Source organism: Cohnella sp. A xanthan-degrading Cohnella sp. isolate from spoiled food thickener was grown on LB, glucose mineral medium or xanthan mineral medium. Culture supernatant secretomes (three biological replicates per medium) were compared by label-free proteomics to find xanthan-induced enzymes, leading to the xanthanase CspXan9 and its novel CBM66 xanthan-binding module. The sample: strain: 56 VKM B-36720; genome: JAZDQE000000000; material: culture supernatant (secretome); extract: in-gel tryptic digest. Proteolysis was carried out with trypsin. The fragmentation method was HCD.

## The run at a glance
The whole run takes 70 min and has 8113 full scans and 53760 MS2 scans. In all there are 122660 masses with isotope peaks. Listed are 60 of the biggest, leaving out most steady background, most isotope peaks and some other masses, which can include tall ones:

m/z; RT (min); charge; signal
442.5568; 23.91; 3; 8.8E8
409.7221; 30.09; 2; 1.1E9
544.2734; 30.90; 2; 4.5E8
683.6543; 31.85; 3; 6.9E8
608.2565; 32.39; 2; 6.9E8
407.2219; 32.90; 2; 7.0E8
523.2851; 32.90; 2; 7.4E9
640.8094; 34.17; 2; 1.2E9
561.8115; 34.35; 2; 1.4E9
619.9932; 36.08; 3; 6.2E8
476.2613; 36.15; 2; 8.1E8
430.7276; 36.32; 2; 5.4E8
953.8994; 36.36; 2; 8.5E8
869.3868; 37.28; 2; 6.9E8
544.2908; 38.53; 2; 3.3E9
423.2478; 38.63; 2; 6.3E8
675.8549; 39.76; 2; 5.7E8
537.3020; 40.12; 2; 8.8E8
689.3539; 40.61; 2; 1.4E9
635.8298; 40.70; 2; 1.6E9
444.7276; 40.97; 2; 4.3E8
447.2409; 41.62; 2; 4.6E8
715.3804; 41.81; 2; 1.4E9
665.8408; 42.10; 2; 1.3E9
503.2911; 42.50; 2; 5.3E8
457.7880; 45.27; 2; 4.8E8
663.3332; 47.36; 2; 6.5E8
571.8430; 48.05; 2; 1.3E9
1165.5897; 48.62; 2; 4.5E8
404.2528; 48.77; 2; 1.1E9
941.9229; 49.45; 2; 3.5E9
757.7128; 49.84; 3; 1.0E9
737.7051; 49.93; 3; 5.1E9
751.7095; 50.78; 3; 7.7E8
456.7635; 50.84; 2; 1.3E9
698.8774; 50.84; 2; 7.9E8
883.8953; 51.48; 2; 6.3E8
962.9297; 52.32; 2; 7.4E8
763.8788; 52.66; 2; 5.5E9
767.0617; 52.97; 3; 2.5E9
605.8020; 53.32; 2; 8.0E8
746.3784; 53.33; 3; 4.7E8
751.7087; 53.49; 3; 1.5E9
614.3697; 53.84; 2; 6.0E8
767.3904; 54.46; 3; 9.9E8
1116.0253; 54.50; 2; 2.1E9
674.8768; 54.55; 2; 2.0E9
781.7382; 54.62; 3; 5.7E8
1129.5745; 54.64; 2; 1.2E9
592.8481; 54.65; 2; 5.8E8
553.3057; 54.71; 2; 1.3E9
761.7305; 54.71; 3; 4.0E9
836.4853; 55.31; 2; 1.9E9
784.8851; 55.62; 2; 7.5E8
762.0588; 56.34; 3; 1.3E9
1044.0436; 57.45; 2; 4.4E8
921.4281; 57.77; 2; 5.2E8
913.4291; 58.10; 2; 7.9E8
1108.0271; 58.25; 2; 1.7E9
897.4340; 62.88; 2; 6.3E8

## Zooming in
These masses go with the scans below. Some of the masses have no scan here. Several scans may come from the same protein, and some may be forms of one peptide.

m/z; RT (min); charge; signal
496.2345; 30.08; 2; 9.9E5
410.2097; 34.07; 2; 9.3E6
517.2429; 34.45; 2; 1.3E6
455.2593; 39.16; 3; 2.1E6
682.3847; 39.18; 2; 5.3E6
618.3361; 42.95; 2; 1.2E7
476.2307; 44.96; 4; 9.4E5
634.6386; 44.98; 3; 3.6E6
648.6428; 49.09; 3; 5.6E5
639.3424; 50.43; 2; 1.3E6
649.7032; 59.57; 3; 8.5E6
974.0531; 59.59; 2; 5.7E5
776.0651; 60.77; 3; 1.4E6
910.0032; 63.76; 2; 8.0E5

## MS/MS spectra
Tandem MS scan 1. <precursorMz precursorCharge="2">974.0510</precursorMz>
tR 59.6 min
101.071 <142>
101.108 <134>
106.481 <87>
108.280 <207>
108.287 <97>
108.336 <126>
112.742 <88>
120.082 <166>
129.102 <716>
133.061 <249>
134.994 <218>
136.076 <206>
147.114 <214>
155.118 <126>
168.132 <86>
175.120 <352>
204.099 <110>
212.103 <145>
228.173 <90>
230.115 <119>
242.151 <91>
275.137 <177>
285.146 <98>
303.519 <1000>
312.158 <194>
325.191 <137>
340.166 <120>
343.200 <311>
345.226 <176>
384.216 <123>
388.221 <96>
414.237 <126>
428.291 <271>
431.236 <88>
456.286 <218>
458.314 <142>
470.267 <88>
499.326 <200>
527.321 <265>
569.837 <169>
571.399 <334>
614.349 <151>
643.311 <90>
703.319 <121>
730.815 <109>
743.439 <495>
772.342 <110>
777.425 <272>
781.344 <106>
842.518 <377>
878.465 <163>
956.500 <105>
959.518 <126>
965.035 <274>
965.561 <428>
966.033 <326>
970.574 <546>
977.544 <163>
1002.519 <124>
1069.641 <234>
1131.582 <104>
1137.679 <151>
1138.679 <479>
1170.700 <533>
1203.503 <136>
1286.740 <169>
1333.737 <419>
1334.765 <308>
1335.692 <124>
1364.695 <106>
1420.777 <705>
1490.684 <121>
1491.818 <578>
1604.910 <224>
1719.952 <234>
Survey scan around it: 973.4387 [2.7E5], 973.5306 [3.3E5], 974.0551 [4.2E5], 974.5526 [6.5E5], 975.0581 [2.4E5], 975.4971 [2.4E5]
Putative peptide: KVDIASYTVQVGDLIGLR
Reliability: very strong
Peak identities:
  101.071 Q immonium
  101.108 a1
  136.076 Y immonium
  175.120 y1
  228.173 b2
  325.191 b3-H2O
  343.200 b3
  345.226 y3
  428.291 a4
  456.286 b4
  458.314 y4
  499.326 a5
  527.321 b5
  571.399 y5
  614.349 b6
  743.439 y7
  777.425 b7
  842.518 y8
  878.465 b8
  959.518 b9-H2O
  965.035 parent-H2O++
  965.561 parent-NH3++
  970.574 y9
  977.544 b9
  1069.641 y10
  1170.700 y11
  1333.737 y12
  1420.777 y13
  1491.818 y14
  1604.910 y15
  1719.952 y16

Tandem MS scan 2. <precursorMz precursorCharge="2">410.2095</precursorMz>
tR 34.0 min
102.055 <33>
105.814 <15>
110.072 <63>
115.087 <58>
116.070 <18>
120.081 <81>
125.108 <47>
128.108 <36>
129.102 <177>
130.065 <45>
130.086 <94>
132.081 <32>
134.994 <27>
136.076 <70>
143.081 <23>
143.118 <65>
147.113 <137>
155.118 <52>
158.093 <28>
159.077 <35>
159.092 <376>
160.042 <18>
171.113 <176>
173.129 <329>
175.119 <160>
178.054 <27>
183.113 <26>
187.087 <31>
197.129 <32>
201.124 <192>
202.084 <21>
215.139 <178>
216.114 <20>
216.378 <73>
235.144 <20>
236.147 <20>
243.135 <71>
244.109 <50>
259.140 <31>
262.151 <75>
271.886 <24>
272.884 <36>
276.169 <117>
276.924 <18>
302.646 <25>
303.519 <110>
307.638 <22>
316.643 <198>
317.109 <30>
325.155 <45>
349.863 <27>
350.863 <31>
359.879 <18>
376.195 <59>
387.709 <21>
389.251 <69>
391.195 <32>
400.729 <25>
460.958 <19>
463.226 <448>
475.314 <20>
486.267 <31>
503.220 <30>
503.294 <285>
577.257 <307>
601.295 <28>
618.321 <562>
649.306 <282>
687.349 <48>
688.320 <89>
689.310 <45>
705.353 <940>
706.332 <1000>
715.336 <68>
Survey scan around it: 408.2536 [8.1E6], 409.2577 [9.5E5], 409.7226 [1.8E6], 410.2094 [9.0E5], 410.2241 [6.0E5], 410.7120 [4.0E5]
Putative peptide: LGWSNSR
Reliability: very strong
Peak identities:
  143.118 a2
  158.093 y1-NH3
  159.092 W immonium
  171.113 b2
  175.119 y1
  262.151 y2
  316.643 y5-NH3++
  325.155 y5++
  376.195 y3
  463.226 y4
  649.306 y5
  688.320 y6-H2O
  706.332 y6

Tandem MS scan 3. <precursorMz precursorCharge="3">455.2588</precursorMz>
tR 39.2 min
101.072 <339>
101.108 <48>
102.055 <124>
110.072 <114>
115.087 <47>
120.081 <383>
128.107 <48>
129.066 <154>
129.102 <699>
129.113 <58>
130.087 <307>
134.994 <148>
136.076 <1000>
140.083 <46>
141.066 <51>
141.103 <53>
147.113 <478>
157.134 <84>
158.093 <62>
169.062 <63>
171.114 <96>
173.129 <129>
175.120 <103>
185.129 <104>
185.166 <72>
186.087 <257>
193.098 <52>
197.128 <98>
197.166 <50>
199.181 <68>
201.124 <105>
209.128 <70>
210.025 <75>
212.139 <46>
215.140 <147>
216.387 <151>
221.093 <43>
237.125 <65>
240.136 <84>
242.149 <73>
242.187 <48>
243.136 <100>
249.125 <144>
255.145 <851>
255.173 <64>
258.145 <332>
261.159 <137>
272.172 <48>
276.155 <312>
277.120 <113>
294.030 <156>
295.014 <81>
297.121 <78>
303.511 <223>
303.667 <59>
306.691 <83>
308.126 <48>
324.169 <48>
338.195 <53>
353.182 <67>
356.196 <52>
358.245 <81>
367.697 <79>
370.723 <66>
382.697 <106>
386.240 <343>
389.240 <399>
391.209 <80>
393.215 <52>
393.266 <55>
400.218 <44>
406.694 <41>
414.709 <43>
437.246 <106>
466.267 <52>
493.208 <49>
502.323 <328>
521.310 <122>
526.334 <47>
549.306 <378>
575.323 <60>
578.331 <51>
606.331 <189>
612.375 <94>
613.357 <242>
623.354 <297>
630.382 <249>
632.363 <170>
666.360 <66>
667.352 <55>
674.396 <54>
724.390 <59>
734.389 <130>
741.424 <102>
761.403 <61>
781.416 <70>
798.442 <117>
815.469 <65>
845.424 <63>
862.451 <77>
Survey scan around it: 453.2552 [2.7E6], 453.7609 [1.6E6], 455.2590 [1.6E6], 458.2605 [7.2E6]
Putative peptide: KISGYGQQLLEK
Reliability: very strong
Peak identities:
  101.072 Q immonium
  101.108 a1
  102.055 E immonium
  129.102 y1-H2O
  130.087 y1-NH3
  136.076 Y immonium
  147.113 y1
  242.187 b2
  258.145 y2-H2O
  276.155 y2
  303.667 b6++
  306.691 y5-H2O++
  308.126 int SGY
  358.245 a4
  367.697 b7++
  370.723 y6-H2O++
  386.240 b4
  389.240 y3
  502.323 y4
  521.310 a5
  549.306 b5
  578.331 a6
  606.331 b6
  612.375 y5-H2O
  613.357 y5-NH3
  630.382 y5
  734.389 b7
  741.424 y6-NH3
  798.442 y7-NH3
  815.469 y7
  845.424 b8-NH3
  862.451 b8

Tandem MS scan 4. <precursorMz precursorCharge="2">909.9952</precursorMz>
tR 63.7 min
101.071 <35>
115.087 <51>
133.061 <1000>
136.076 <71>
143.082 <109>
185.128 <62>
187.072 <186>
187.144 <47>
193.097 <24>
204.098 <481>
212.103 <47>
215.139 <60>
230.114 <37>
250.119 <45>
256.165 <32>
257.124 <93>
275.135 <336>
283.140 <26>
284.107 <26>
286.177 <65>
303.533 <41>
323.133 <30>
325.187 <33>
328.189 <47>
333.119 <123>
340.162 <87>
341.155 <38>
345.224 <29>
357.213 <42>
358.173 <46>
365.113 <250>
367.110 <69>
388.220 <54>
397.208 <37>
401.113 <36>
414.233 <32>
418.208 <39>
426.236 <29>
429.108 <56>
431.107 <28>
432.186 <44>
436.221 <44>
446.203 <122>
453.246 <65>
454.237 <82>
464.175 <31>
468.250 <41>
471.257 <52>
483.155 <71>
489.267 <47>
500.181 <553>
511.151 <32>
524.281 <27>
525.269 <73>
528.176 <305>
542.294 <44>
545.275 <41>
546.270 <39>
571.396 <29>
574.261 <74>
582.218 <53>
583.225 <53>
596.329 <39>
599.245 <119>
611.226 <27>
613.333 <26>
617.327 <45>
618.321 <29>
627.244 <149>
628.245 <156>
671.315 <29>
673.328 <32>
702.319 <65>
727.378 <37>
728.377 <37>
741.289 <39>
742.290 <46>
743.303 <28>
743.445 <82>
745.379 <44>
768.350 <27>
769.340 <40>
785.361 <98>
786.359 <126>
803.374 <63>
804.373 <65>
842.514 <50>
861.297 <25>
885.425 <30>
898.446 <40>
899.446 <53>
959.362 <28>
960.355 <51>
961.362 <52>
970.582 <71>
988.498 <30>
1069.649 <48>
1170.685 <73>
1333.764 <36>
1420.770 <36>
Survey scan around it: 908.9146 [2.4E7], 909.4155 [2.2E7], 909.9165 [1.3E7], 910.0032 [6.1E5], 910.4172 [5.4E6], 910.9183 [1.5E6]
Against scan 1, this peptide measures about 128.11 Da lighter. Shared peaks include that scan's y5, y7, y8, y9, y10, y11, y12 and y13.
Putative peptide: VDIASYTVQVGDLIGLR
Reliability: strong
Peak identities:
  101.071 Q immonium
  136.076 Y immonium
  328.189 b3
  345.224 y3
  468.250 b5-H2O
  571.396 y5
  743.445 y7
  842.514 y8
  970.582 y9
  1069.649 y10
  1170.685 y11
  1333.764 y12
  1420.770 y13

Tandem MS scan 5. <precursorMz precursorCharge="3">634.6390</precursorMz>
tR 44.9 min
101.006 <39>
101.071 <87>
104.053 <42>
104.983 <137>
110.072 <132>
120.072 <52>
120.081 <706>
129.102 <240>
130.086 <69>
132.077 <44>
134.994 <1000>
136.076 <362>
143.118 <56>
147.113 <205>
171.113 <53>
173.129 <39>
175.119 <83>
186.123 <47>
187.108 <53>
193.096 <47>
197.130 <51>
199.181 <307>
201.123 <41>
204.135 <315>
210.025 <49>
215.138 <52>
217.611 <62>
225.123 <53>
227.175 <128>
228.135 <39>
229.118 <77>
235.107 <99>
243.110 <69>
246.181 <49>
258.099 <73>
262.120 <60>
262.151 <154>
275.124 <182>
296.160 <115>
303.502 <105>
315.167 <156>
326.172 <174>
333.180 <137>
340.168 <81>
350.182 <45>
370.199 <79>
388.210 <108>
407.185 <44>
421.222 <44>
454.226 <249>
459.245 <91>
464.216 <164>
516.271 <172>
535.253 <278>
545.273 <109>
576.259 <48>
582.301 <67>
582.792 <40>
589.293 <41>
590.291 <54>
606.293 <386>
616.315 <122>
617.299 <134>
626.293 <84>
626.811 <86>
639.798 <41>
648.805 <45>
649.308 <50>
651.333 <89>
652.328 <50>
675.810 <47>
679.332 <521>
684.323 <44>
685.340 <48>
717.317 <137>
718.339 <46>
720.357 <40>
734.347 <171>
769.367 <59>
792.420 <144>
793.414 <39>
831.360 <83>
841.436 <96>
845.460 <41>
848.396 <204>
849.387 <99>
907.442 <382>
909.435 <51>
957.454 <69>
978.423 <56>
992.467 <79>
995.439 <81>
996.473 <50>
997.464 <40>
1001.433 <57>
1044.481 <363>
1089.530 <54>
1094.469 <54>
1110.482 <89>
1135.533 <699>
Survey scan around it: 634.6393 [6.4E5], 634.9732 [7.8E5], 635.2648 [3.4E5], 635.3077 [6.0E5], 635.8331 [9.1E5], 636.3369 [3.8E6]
Putative peptide: HHIAGYLDFNQAAMEGK
Reliability: very strong
Peak identities:
  101.071 Q immonium
  104.053 M immonium
  110.072 H immonium
  120.081 F immonium
  129.102 y1-H2O
  130.086 y1-NH3
  136.076 Y immonium
  147.113 y1
  186.123 y2-H2O
  187.108 y2-NH3
  201.123 int LD-CO
  204.135 y2
  229.118 int LD
  243.110 int NQ
  262.120 int FN
  275.124 b2
  315.167 y3-H2O
  333.180 y3
  340.168 b6++
  370.199 b3-H2O
  388.210 b3
  454.226 b8++
  459.245 b4
  464.216 y4
  516.271 b5
  535.253 y5
  576.259 b10-NH3++
  606.293 y6
  639.798 b11-H2O++
  648.805 b11++
  649.308 b11++ 13C
  651.333 a6
  675.810 b12-NH3++
  679.332 b6
  684.323 b12++
  717.317 y7-NH3
  734.347 y7
  792.420 b7
  831.360 y8-NH3
  848.396 y8
  907.442 b8
  978.423 y9-NH3
  1110.482 y10

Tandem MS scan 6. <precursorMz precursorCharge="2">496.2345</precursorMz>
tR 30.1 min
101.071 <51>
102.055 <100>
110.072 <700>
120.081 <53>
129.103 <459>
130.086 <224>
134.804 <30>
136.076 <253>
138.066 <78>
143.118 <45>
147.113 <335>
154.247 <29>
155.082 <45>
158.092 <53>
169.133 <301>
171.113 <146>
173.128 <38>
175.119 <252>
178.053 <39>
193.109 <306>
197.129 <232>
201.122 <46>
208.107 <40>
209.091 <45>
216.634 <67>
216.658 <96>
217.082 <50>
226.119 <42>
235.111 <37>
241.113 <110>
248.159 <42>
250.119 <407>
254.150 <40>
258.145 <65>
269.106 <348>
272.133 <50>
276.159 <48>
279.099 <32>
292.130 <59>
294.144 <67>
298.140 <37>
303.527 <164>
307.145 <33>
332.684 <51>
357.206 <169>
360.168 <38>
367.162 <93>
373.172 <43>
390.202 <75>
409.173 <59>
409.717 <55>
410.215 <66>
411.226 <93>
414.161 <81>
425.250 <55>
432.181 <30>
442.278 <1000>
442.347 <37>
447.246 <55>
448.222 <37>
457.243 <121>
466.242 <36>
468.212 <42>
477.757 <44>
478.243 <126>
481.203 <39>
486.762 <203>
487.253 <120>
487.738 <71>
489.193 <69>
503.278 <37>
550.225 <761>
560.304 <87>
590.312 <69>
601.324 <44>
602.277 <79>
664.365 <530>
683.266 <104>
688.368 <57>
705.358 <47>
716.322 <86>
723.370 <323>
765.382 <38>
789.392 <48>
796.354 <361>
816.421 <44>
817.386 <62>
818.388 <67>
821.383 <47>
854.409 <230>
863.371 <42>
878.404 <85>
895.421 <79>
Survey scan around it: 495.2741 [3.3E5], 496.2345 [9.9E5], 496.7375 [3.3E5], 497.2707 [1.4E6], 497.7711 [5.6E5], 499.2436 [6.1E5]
Putative peptide: HMYGLNEK
Reliability: strong
Peak identities:
  102.055 E immonium
  110.072 H immonium
  129.103 y1-H2O
  130.086 y1-NH3
  136.076 Y immonium
  147.113 y1
  241.113 a2
  258.145 y2-H2O
  269.106 b2
  276.159 y2
  373.172 y3-NH3
  390.202 y3
  414.161 b3-H2O
  448.222 int YGLN
  489.193 b4
  503.278 y4
  560.304 y5
  602.277 b5
  705.358 y6-H2O
  716.322 b6
  723.370 y6
  854.409 y7

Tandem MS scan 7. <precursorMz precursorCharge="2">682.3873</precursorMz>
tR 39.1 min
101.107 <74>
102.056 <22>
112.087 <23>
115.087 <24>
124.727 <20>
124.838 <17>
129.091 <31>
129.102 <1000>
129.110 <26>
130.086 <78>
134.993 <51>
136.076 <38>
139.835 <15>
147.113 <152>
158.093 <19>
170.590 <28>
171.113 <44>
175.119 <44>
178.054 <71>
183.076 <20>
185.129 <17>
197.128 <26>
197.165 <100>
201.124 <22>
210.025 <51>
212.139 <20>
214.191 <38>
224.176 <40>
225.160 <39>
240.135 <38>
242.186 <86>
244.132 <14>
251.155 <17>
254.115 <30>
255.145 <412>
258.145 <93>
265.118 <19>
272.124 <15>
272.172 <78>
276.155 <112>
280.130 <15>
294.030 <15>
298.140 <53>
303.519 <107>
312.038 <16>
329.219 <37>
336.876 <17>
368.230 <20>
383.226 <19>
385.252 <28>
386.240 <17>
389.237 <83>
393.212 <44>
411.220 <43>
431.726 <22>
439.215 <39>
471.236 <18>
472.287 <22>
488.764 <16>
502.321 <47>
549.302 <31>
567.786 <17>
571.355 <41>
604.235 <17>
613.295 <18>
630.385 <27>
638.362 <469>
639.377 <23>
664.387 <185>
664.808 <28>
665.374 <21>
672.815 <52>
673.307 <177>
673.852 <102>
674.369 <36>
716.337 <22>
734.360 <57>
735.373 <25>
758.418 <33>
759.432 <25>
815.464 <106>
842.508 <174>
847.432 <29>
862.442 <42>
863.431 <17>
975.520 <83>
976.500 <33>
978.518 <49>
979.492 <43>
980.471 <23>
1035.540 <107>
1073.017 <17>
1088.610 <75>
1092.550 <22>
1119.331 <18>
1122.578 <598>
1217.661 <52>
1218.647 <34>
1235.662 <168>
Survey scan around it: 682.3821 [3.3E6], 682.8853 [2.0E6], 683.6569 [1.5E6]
The same neutral mass as scan 3, at another charge and at about the same time. Shared peaks include that scan's b5, b8, y1, y2, y3, y4, y5 and y7.
Putative peptide: KISGYGQQLLEK
Reliability: very strong
Peak identities:
  101.107 a1
  102.056 E immonium
  129.102 y1-H2O
  130.086 y1-NH3
  136.076 Y immonium
  147.113 y1
  214.191 a2
  224.176 b2-H2O
  225.160 b2-NH3
  242.186 b2
  258.145 y2-H2O
  276.155 y2
  329.219 b3
  368.230 b4-H2O
  386.240 b4
  389.237 y3
  431.726 b8++
  502.321 y4
  549.302 b5
  630.385 y5
  815.464 y7
  862.442 b8
  975.520 b9
  978.518 y8
  1035.540 y9
  1088.610 b10
  1122.578 y10
  1217.661 b11
  1218.647 y11-NH3
  1235.662 y11

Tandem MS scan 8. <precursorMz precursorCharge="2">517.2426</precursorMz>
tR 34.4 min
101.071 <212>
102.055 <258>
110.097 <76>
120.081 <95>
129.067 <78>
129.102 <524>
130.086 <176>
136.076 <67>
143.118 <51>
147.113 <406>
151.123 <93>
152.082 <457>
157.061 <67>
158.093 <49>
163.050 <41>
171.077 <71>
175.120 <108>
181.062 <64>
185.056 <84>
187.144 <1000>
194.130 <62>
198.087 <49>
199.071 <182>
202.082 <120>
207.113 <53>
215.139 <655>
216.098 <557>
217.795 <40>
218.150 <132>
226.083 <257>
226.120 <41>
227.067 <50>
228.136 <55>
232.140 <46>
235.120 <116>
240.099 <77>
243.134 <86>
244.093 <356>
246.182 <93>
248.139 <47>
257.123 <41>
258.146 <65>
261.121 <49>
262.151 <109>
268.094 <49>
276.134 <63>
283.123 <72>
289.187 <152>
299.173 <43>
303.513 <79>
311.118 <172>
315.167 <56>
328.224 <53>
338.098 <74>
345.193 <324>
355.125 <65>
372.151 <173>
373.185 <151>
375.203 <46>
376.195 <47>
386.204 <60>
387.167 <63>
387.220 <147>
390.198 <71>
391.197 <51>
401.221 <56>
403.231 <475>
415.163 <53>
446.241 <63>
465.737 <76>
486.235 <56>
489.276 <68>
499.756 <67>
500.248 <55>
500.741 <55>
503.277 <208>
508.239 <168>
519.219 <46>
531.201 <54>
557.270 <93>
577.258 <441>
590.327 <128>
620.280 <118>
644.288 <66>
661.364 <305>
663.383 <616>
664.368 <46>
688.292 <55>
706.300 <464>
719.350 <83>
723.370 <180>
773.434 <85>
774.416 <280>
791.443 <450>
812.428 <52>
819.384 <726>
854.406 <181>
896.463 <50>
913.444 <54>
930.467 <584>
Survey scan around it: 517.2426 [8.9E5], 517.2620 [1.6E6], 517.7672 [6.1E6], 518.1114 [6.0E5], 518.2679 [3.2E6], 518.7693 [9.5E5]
Putative peptide: [Acetyl]-HMYGLNEK
Reliability: very weak
Peak identities:
  102.055 E immonium
  129.102 y1-H2O
  130.086 y1-NH3
  136.076 Y immonium
  147.113 y1
  152.082 a1
  258.146 y2-H2O
  283.123 a2
  311.118 b2
  390.198 y3
  503.277 y4
  508.239 parent-H2O++
  531.201 b4
  644.288 b5
  723.370 y6
  854.406 y7

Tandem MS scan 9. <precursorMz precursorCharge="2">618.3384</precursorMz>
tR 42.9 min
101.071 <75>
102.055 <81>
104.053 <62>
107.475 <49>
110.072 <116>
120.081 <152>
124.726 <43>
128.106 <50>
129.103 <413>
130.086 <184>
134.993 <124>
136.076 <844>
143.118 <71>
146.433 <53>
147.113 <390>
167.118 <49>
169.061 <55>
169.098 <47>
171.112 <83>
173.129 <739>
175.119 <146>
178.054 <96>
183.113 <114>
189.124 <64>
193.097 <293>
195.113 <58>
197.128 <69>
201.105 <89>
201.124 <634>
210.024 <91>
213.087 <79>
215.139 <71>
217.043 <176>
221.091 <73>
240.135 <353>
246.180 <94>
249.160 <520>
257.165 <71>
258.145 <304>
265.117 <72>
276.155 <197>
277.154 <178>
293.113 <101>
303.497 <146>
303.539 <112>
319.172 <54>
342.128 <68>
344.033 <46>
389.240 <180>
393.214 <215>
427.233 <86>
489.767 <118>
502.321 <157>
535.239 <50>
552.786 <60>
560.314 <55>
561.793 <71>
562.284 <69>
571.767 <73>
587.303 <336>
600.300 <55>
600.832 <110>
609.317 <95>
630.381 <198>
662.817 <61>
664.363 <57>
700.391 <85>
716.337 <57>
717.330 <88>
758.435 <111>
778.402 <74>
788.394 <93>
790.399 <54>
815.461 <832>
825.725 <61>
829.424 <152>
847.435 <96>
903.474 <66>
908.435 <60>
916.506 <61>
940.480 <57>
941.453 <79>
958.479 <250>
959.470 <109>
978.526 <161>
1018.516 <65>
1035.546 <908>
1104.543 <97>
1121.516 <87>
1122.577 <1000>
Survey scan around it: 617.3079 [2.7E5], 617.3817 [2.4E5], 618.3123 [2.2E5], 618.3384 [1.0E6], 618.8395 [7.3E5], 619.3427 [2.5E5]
Against scan 3, this peptide measures about 128.09 Da lighter. Recurring here: that scan's y1, y2, y3, y4, y5 and y7. Moved by the same mass: scan 3's b4 to 258.145 (b3 here).
Putative peptide: ISGYGQQLLEK
Reliability: very strong
Peak identities:
  101.071 Q immonium
  102.055 E immonium
  129.103 y1-H2O
  130.086 y1-NH3
  136.076 Y immonium
  147.113 y1
  173.129 a2
  183.113 b2-H2O
  193.097 int GY-CO
  201.124 b2
  221.091 int GY
  240.135 b3-H2O
  258.145 b3
  276.155 y2
  389.240 y3
  427.233 int GQQL
  489.767 y8++
  502.321 y4
  552.786 y10-H2O++
  561.793 y10++
  630.381 y5
  716.337 b7-H2O
  758.435 y6
  815.461 y7
  829.424 b8-H2O
  847.435 b8
  978.526 y8
  1018.516 y9-NH3
  1035.546 y9
  1122.577 y10

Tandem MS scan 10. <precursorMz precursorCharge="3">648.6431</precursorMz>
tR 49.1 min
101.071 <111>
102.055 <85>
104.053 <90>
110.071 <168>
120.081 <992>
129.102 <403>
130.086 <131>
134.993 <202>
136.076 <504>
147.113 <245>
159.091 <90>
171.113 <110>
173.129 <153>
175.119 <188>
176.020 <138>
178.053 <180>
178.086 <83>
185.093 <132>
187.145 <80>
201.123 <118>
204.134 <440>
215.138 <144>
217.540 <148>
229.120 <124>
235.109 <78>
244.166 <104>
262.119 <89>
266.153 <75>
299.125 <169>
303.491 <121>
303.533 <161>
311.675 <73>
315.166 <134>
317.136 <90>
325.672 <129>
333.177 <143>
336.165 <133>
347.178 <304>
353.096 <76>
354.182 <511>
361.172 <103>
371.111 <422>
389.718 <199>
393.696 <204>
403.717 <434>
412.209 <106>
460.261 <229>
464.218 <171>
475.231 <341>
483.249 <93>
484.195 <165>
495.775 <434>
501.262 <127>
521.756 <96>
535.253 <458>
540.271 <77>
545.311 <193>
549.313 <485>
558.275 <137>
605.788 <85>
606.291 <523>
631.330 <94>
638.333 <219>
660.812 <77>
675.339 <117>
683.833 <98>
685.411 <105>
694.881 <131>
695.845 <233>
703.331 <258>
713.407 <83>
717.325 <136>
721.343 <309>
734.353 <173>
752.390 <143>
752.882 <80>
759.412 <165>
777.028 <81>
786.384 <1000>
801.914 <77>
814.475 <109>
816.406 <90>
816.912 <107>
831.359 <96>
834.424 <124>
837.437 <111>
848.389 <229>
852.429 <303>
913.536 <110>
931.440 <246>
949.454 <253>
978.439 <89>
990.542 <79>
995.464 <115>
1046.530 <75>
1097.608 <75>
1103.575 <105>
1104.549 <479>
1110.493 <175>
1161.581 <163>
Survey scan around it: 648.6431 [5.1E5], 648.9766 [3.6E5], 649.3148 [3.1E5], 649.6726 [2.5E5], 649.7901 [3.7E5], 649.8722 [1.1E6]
Against scan 5, the neutral mass is about 42.01 Da heavier. The peaks in common include that scan's y2, y3, y4, y5, y6, y7, y8 and y10. Shifted by that mass, divided by the ion's charge: scan 5's b2 to 317.136, b4 to 501.262, b5 to 558.275, b6 to 721.343, b6++ to 361.172.
Putative peptide: [Acetyl]-HHIAGYLDFNQAAMEGK
Reliability: moderate
Peak identities:
  101.071 Q immonium
  102.055 E immonium
  104.053 M immonium
  110.071 H immonium
  120.081 F immonium
  129.102 y1-H2O
  130.086 y1-NH3
  136.076 Y immonium
  147.113 y1
  201.123 int LD-CO
  204.134 y2
  229.120 int LD
  262.119 int FN
  299.125 b2-H2O
  315.166 y3-H2O
  317.136 b2
  333.177 y3
  361.172 b6++
  412.209 b3-H2O
  464.218 y4
  475.231 b8++
  483.249 b4-H2O
  501.262 b4
  535.253 y5
  540.271 b5-H2O
  558.275 b5
  605.788 b10++
  606.291 y6
  660.812 b11-H2O++
  703.331 b6-H2O
  717.325 y7-NH3
  721.343 b6
  734.353 y7
  816.406 b7-H2O
  831.359 y8-NH3
  834.424 b7
  848.389 y8
  931.440 b8-H2O
  949.454 b8
  978.439 y9-NH3
  995.464 y9
  1110.493 y10

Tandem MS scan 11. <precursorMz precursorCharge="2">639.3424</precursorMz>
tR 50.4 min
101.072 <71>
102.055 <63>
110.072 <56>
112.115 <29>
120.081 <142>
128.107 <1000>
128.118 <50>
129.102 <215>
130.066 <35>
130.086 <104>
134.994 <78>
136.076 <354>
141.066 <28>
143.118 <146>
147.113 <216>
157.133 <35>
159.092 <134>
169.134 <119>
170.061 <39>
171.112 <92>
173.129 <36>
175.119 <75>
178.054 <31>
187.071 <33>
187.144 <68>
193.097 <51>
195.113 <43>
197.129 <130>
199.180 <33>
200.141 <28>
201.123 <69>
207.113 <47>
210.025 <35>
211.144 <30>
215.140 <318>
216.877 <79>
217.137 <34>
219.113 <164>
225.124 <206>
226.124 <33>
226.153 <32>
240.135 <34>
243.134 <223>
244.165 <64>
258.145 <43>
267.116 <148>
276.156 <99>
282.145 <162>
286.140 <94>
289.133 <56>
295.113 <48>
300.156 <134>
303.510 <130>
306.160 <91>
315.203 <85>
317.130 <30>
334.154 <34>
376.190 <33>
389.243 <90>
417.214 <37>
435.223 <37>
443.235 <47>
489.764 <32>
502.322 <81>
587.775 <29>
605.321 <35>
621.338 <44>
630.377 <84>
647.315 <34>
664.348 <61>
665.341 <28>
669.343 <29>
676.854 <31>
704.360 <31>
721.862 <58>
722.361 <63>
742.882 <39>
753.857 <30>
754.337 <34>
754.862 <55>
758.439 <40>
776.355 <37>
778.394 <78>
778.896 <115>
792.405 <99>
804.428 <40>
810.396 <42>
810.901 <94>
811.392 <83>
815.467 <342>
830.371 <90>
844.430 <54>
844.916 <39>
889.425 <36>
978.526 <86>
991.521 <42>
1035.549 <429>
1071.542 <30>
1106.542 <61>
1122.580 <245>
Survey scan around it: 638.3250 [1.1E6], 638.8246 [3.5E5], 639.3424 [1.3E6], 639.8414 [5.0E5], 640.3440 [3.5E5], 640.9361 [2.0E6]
Against scan 9, this peptide measures about 42.01 Da heavier. Shared peaks include that scan's y4, y5, y6, y7, y8, y8++, y9 and y10. Moved by the same mass: scan 9's b2 to 243.134, b3 to 300.156.
Putative peptide: [Acetyl]-ISGYGQQLLEK
Reliability: moderate
Peak identities:
  101.072 Q immonium
  102.055 E immonium
  128.107 a1
  129.102 y1-H2O
  130.086 y1-NH3
  136.076 Y immonium
  147.113 y1
  215.140 a2
  225.124 b2-H2O
  243.134 b2
  258.145 y2-H2O
  276.156 y2
  282.145 b3-H2O
  300.156 b3
  389.243 y3
  489.764 y8++
  502.322 y4
  630.377 y5
  758.439 y6
  776.355 b7
  815.467 y7
  978.526 y8
  1035.549 y9
  1122.580 y10

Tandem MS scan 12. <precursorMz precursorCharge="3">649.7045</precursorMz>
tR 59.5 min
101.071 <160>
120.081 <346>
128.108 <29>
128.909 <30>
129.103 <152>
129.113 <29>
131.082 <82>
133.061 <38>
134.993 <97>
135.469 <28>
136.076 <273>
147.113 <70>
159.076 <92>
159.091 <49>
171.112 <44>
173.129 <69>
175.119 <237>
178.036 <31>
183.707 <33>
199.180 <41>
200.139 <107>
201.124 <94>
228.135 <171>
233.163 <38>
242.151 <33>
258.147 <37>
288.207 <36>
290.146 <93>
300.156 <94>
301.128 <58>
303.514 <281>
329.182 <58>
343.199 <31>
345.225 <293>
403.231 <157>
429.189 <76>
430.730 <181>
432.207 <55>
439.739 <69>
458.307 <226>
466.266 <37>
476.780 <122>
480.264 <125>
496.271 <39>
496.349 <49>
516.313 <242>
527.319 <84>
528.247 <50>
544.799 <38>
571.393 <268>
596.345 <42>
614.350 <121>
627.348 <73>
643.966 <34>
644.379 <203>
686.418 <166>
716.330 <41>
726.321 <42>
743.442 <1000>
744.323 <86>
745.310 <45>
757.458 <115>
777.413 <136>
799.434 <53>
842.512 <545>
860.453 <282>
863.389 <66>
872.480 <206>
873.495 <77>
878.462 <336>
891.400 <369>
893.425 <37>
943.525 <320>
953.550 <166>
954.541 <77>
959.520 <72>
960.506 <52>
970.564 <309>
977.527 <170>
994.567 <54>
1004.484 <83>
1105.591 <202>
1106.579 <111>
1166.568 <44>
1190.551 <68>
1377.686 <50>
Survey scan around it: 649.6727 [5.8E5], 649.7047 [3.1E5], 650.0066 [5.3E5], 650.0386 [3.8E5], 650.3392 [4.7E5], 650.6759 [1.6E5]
The same neutral mass as scan 1, in a different charge state and at about the same time. Shared peaks include that scan's b9, y1, y3, y4, y5, y7, y8 and y9.
Putative peptide: KVDIASYTVQVGDLIGLR
Reliability: very strong
Peak identities:
  101.071 Q immonium
  129.113 R immonium
  131.082 int AS-CO
  136.076 Y immonium
  159.076 int AS
  171.112 int IG
  173.129 int TV-CO
  175.119 y1
  200.139 int VQ-CO
  201.124 int TV
  228.135 int VQ
  288.207 y2
  300.156 int DIA
  329.182 int TVQ
  343.199 b3
  345.225 y3
  430.730 b8-H2O++
  439.739 b8++
  458.307 y4
  476.780 y9-H2O++
  480.264 b9-H2O++
  527.319 b5
  571.393 y5
  596.345 b6-H2O
  614.350 b6
  686.418 y6
  743.442 y7
  777.413 b7
  842.512 y8
  878.462 b8
  953.550 y9-NH3
  959.520 b9-H2O
  960.506 b9-NH3
  970.564 y9
  977.527 b9
  1105.591 b10

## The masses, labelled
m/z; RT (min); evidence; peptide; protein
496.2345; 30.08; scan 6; HMYGLNEK; rpsD
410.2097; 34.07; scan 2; LGWSNSR; rpsD
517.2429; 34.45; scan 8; [Acetyl]-HMYGLNEK (only a guess); rpsD, if the peptide is right
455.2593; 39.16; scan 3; KISGYGQQLLEK; rpsD
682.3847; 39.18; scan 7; KISGYGQQLLEK; rpsD
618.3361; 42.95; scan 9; ISGYGQQLLEK; rpsD
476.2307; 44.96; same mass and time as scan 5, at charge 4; HHIAGYLDFNQAAMEGK; rpsD
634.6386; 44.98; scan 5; HHIAGYLDFNQAAMEGK; rpsD
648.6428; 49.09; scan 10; [Acetyl]-HHIAGYLDFNQAAMEGK (uncertain); rpsD, if the peptide is right
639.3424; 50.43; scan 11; [Acetyl]-ISGYGQQLLEK (uncertain); rpsD, if the peptide is right
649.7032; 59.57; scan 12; KVDIASYTVQVGDLIGLR; rpsD
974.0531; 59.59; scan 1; KVDIASYTVQVGDLIGLR; rpsD
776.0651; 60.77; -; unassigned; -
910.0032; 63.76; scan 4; VDIASYTVQVGDLIGLR; rpsD

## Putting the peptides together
- Scans 1, 2, 3, 4, 5, 6, 7, 9 and 12: 7 peptides of Small ribosomal subunit protein uS4 (rpsD, A0ABT6TJJ8, Cohnella hashimotonis). These scans cover residues 42-53, 58-65, 100-106, 124-141 and 158-174 of its 199 residues. Scans 8, 10 and 11 may belong here too.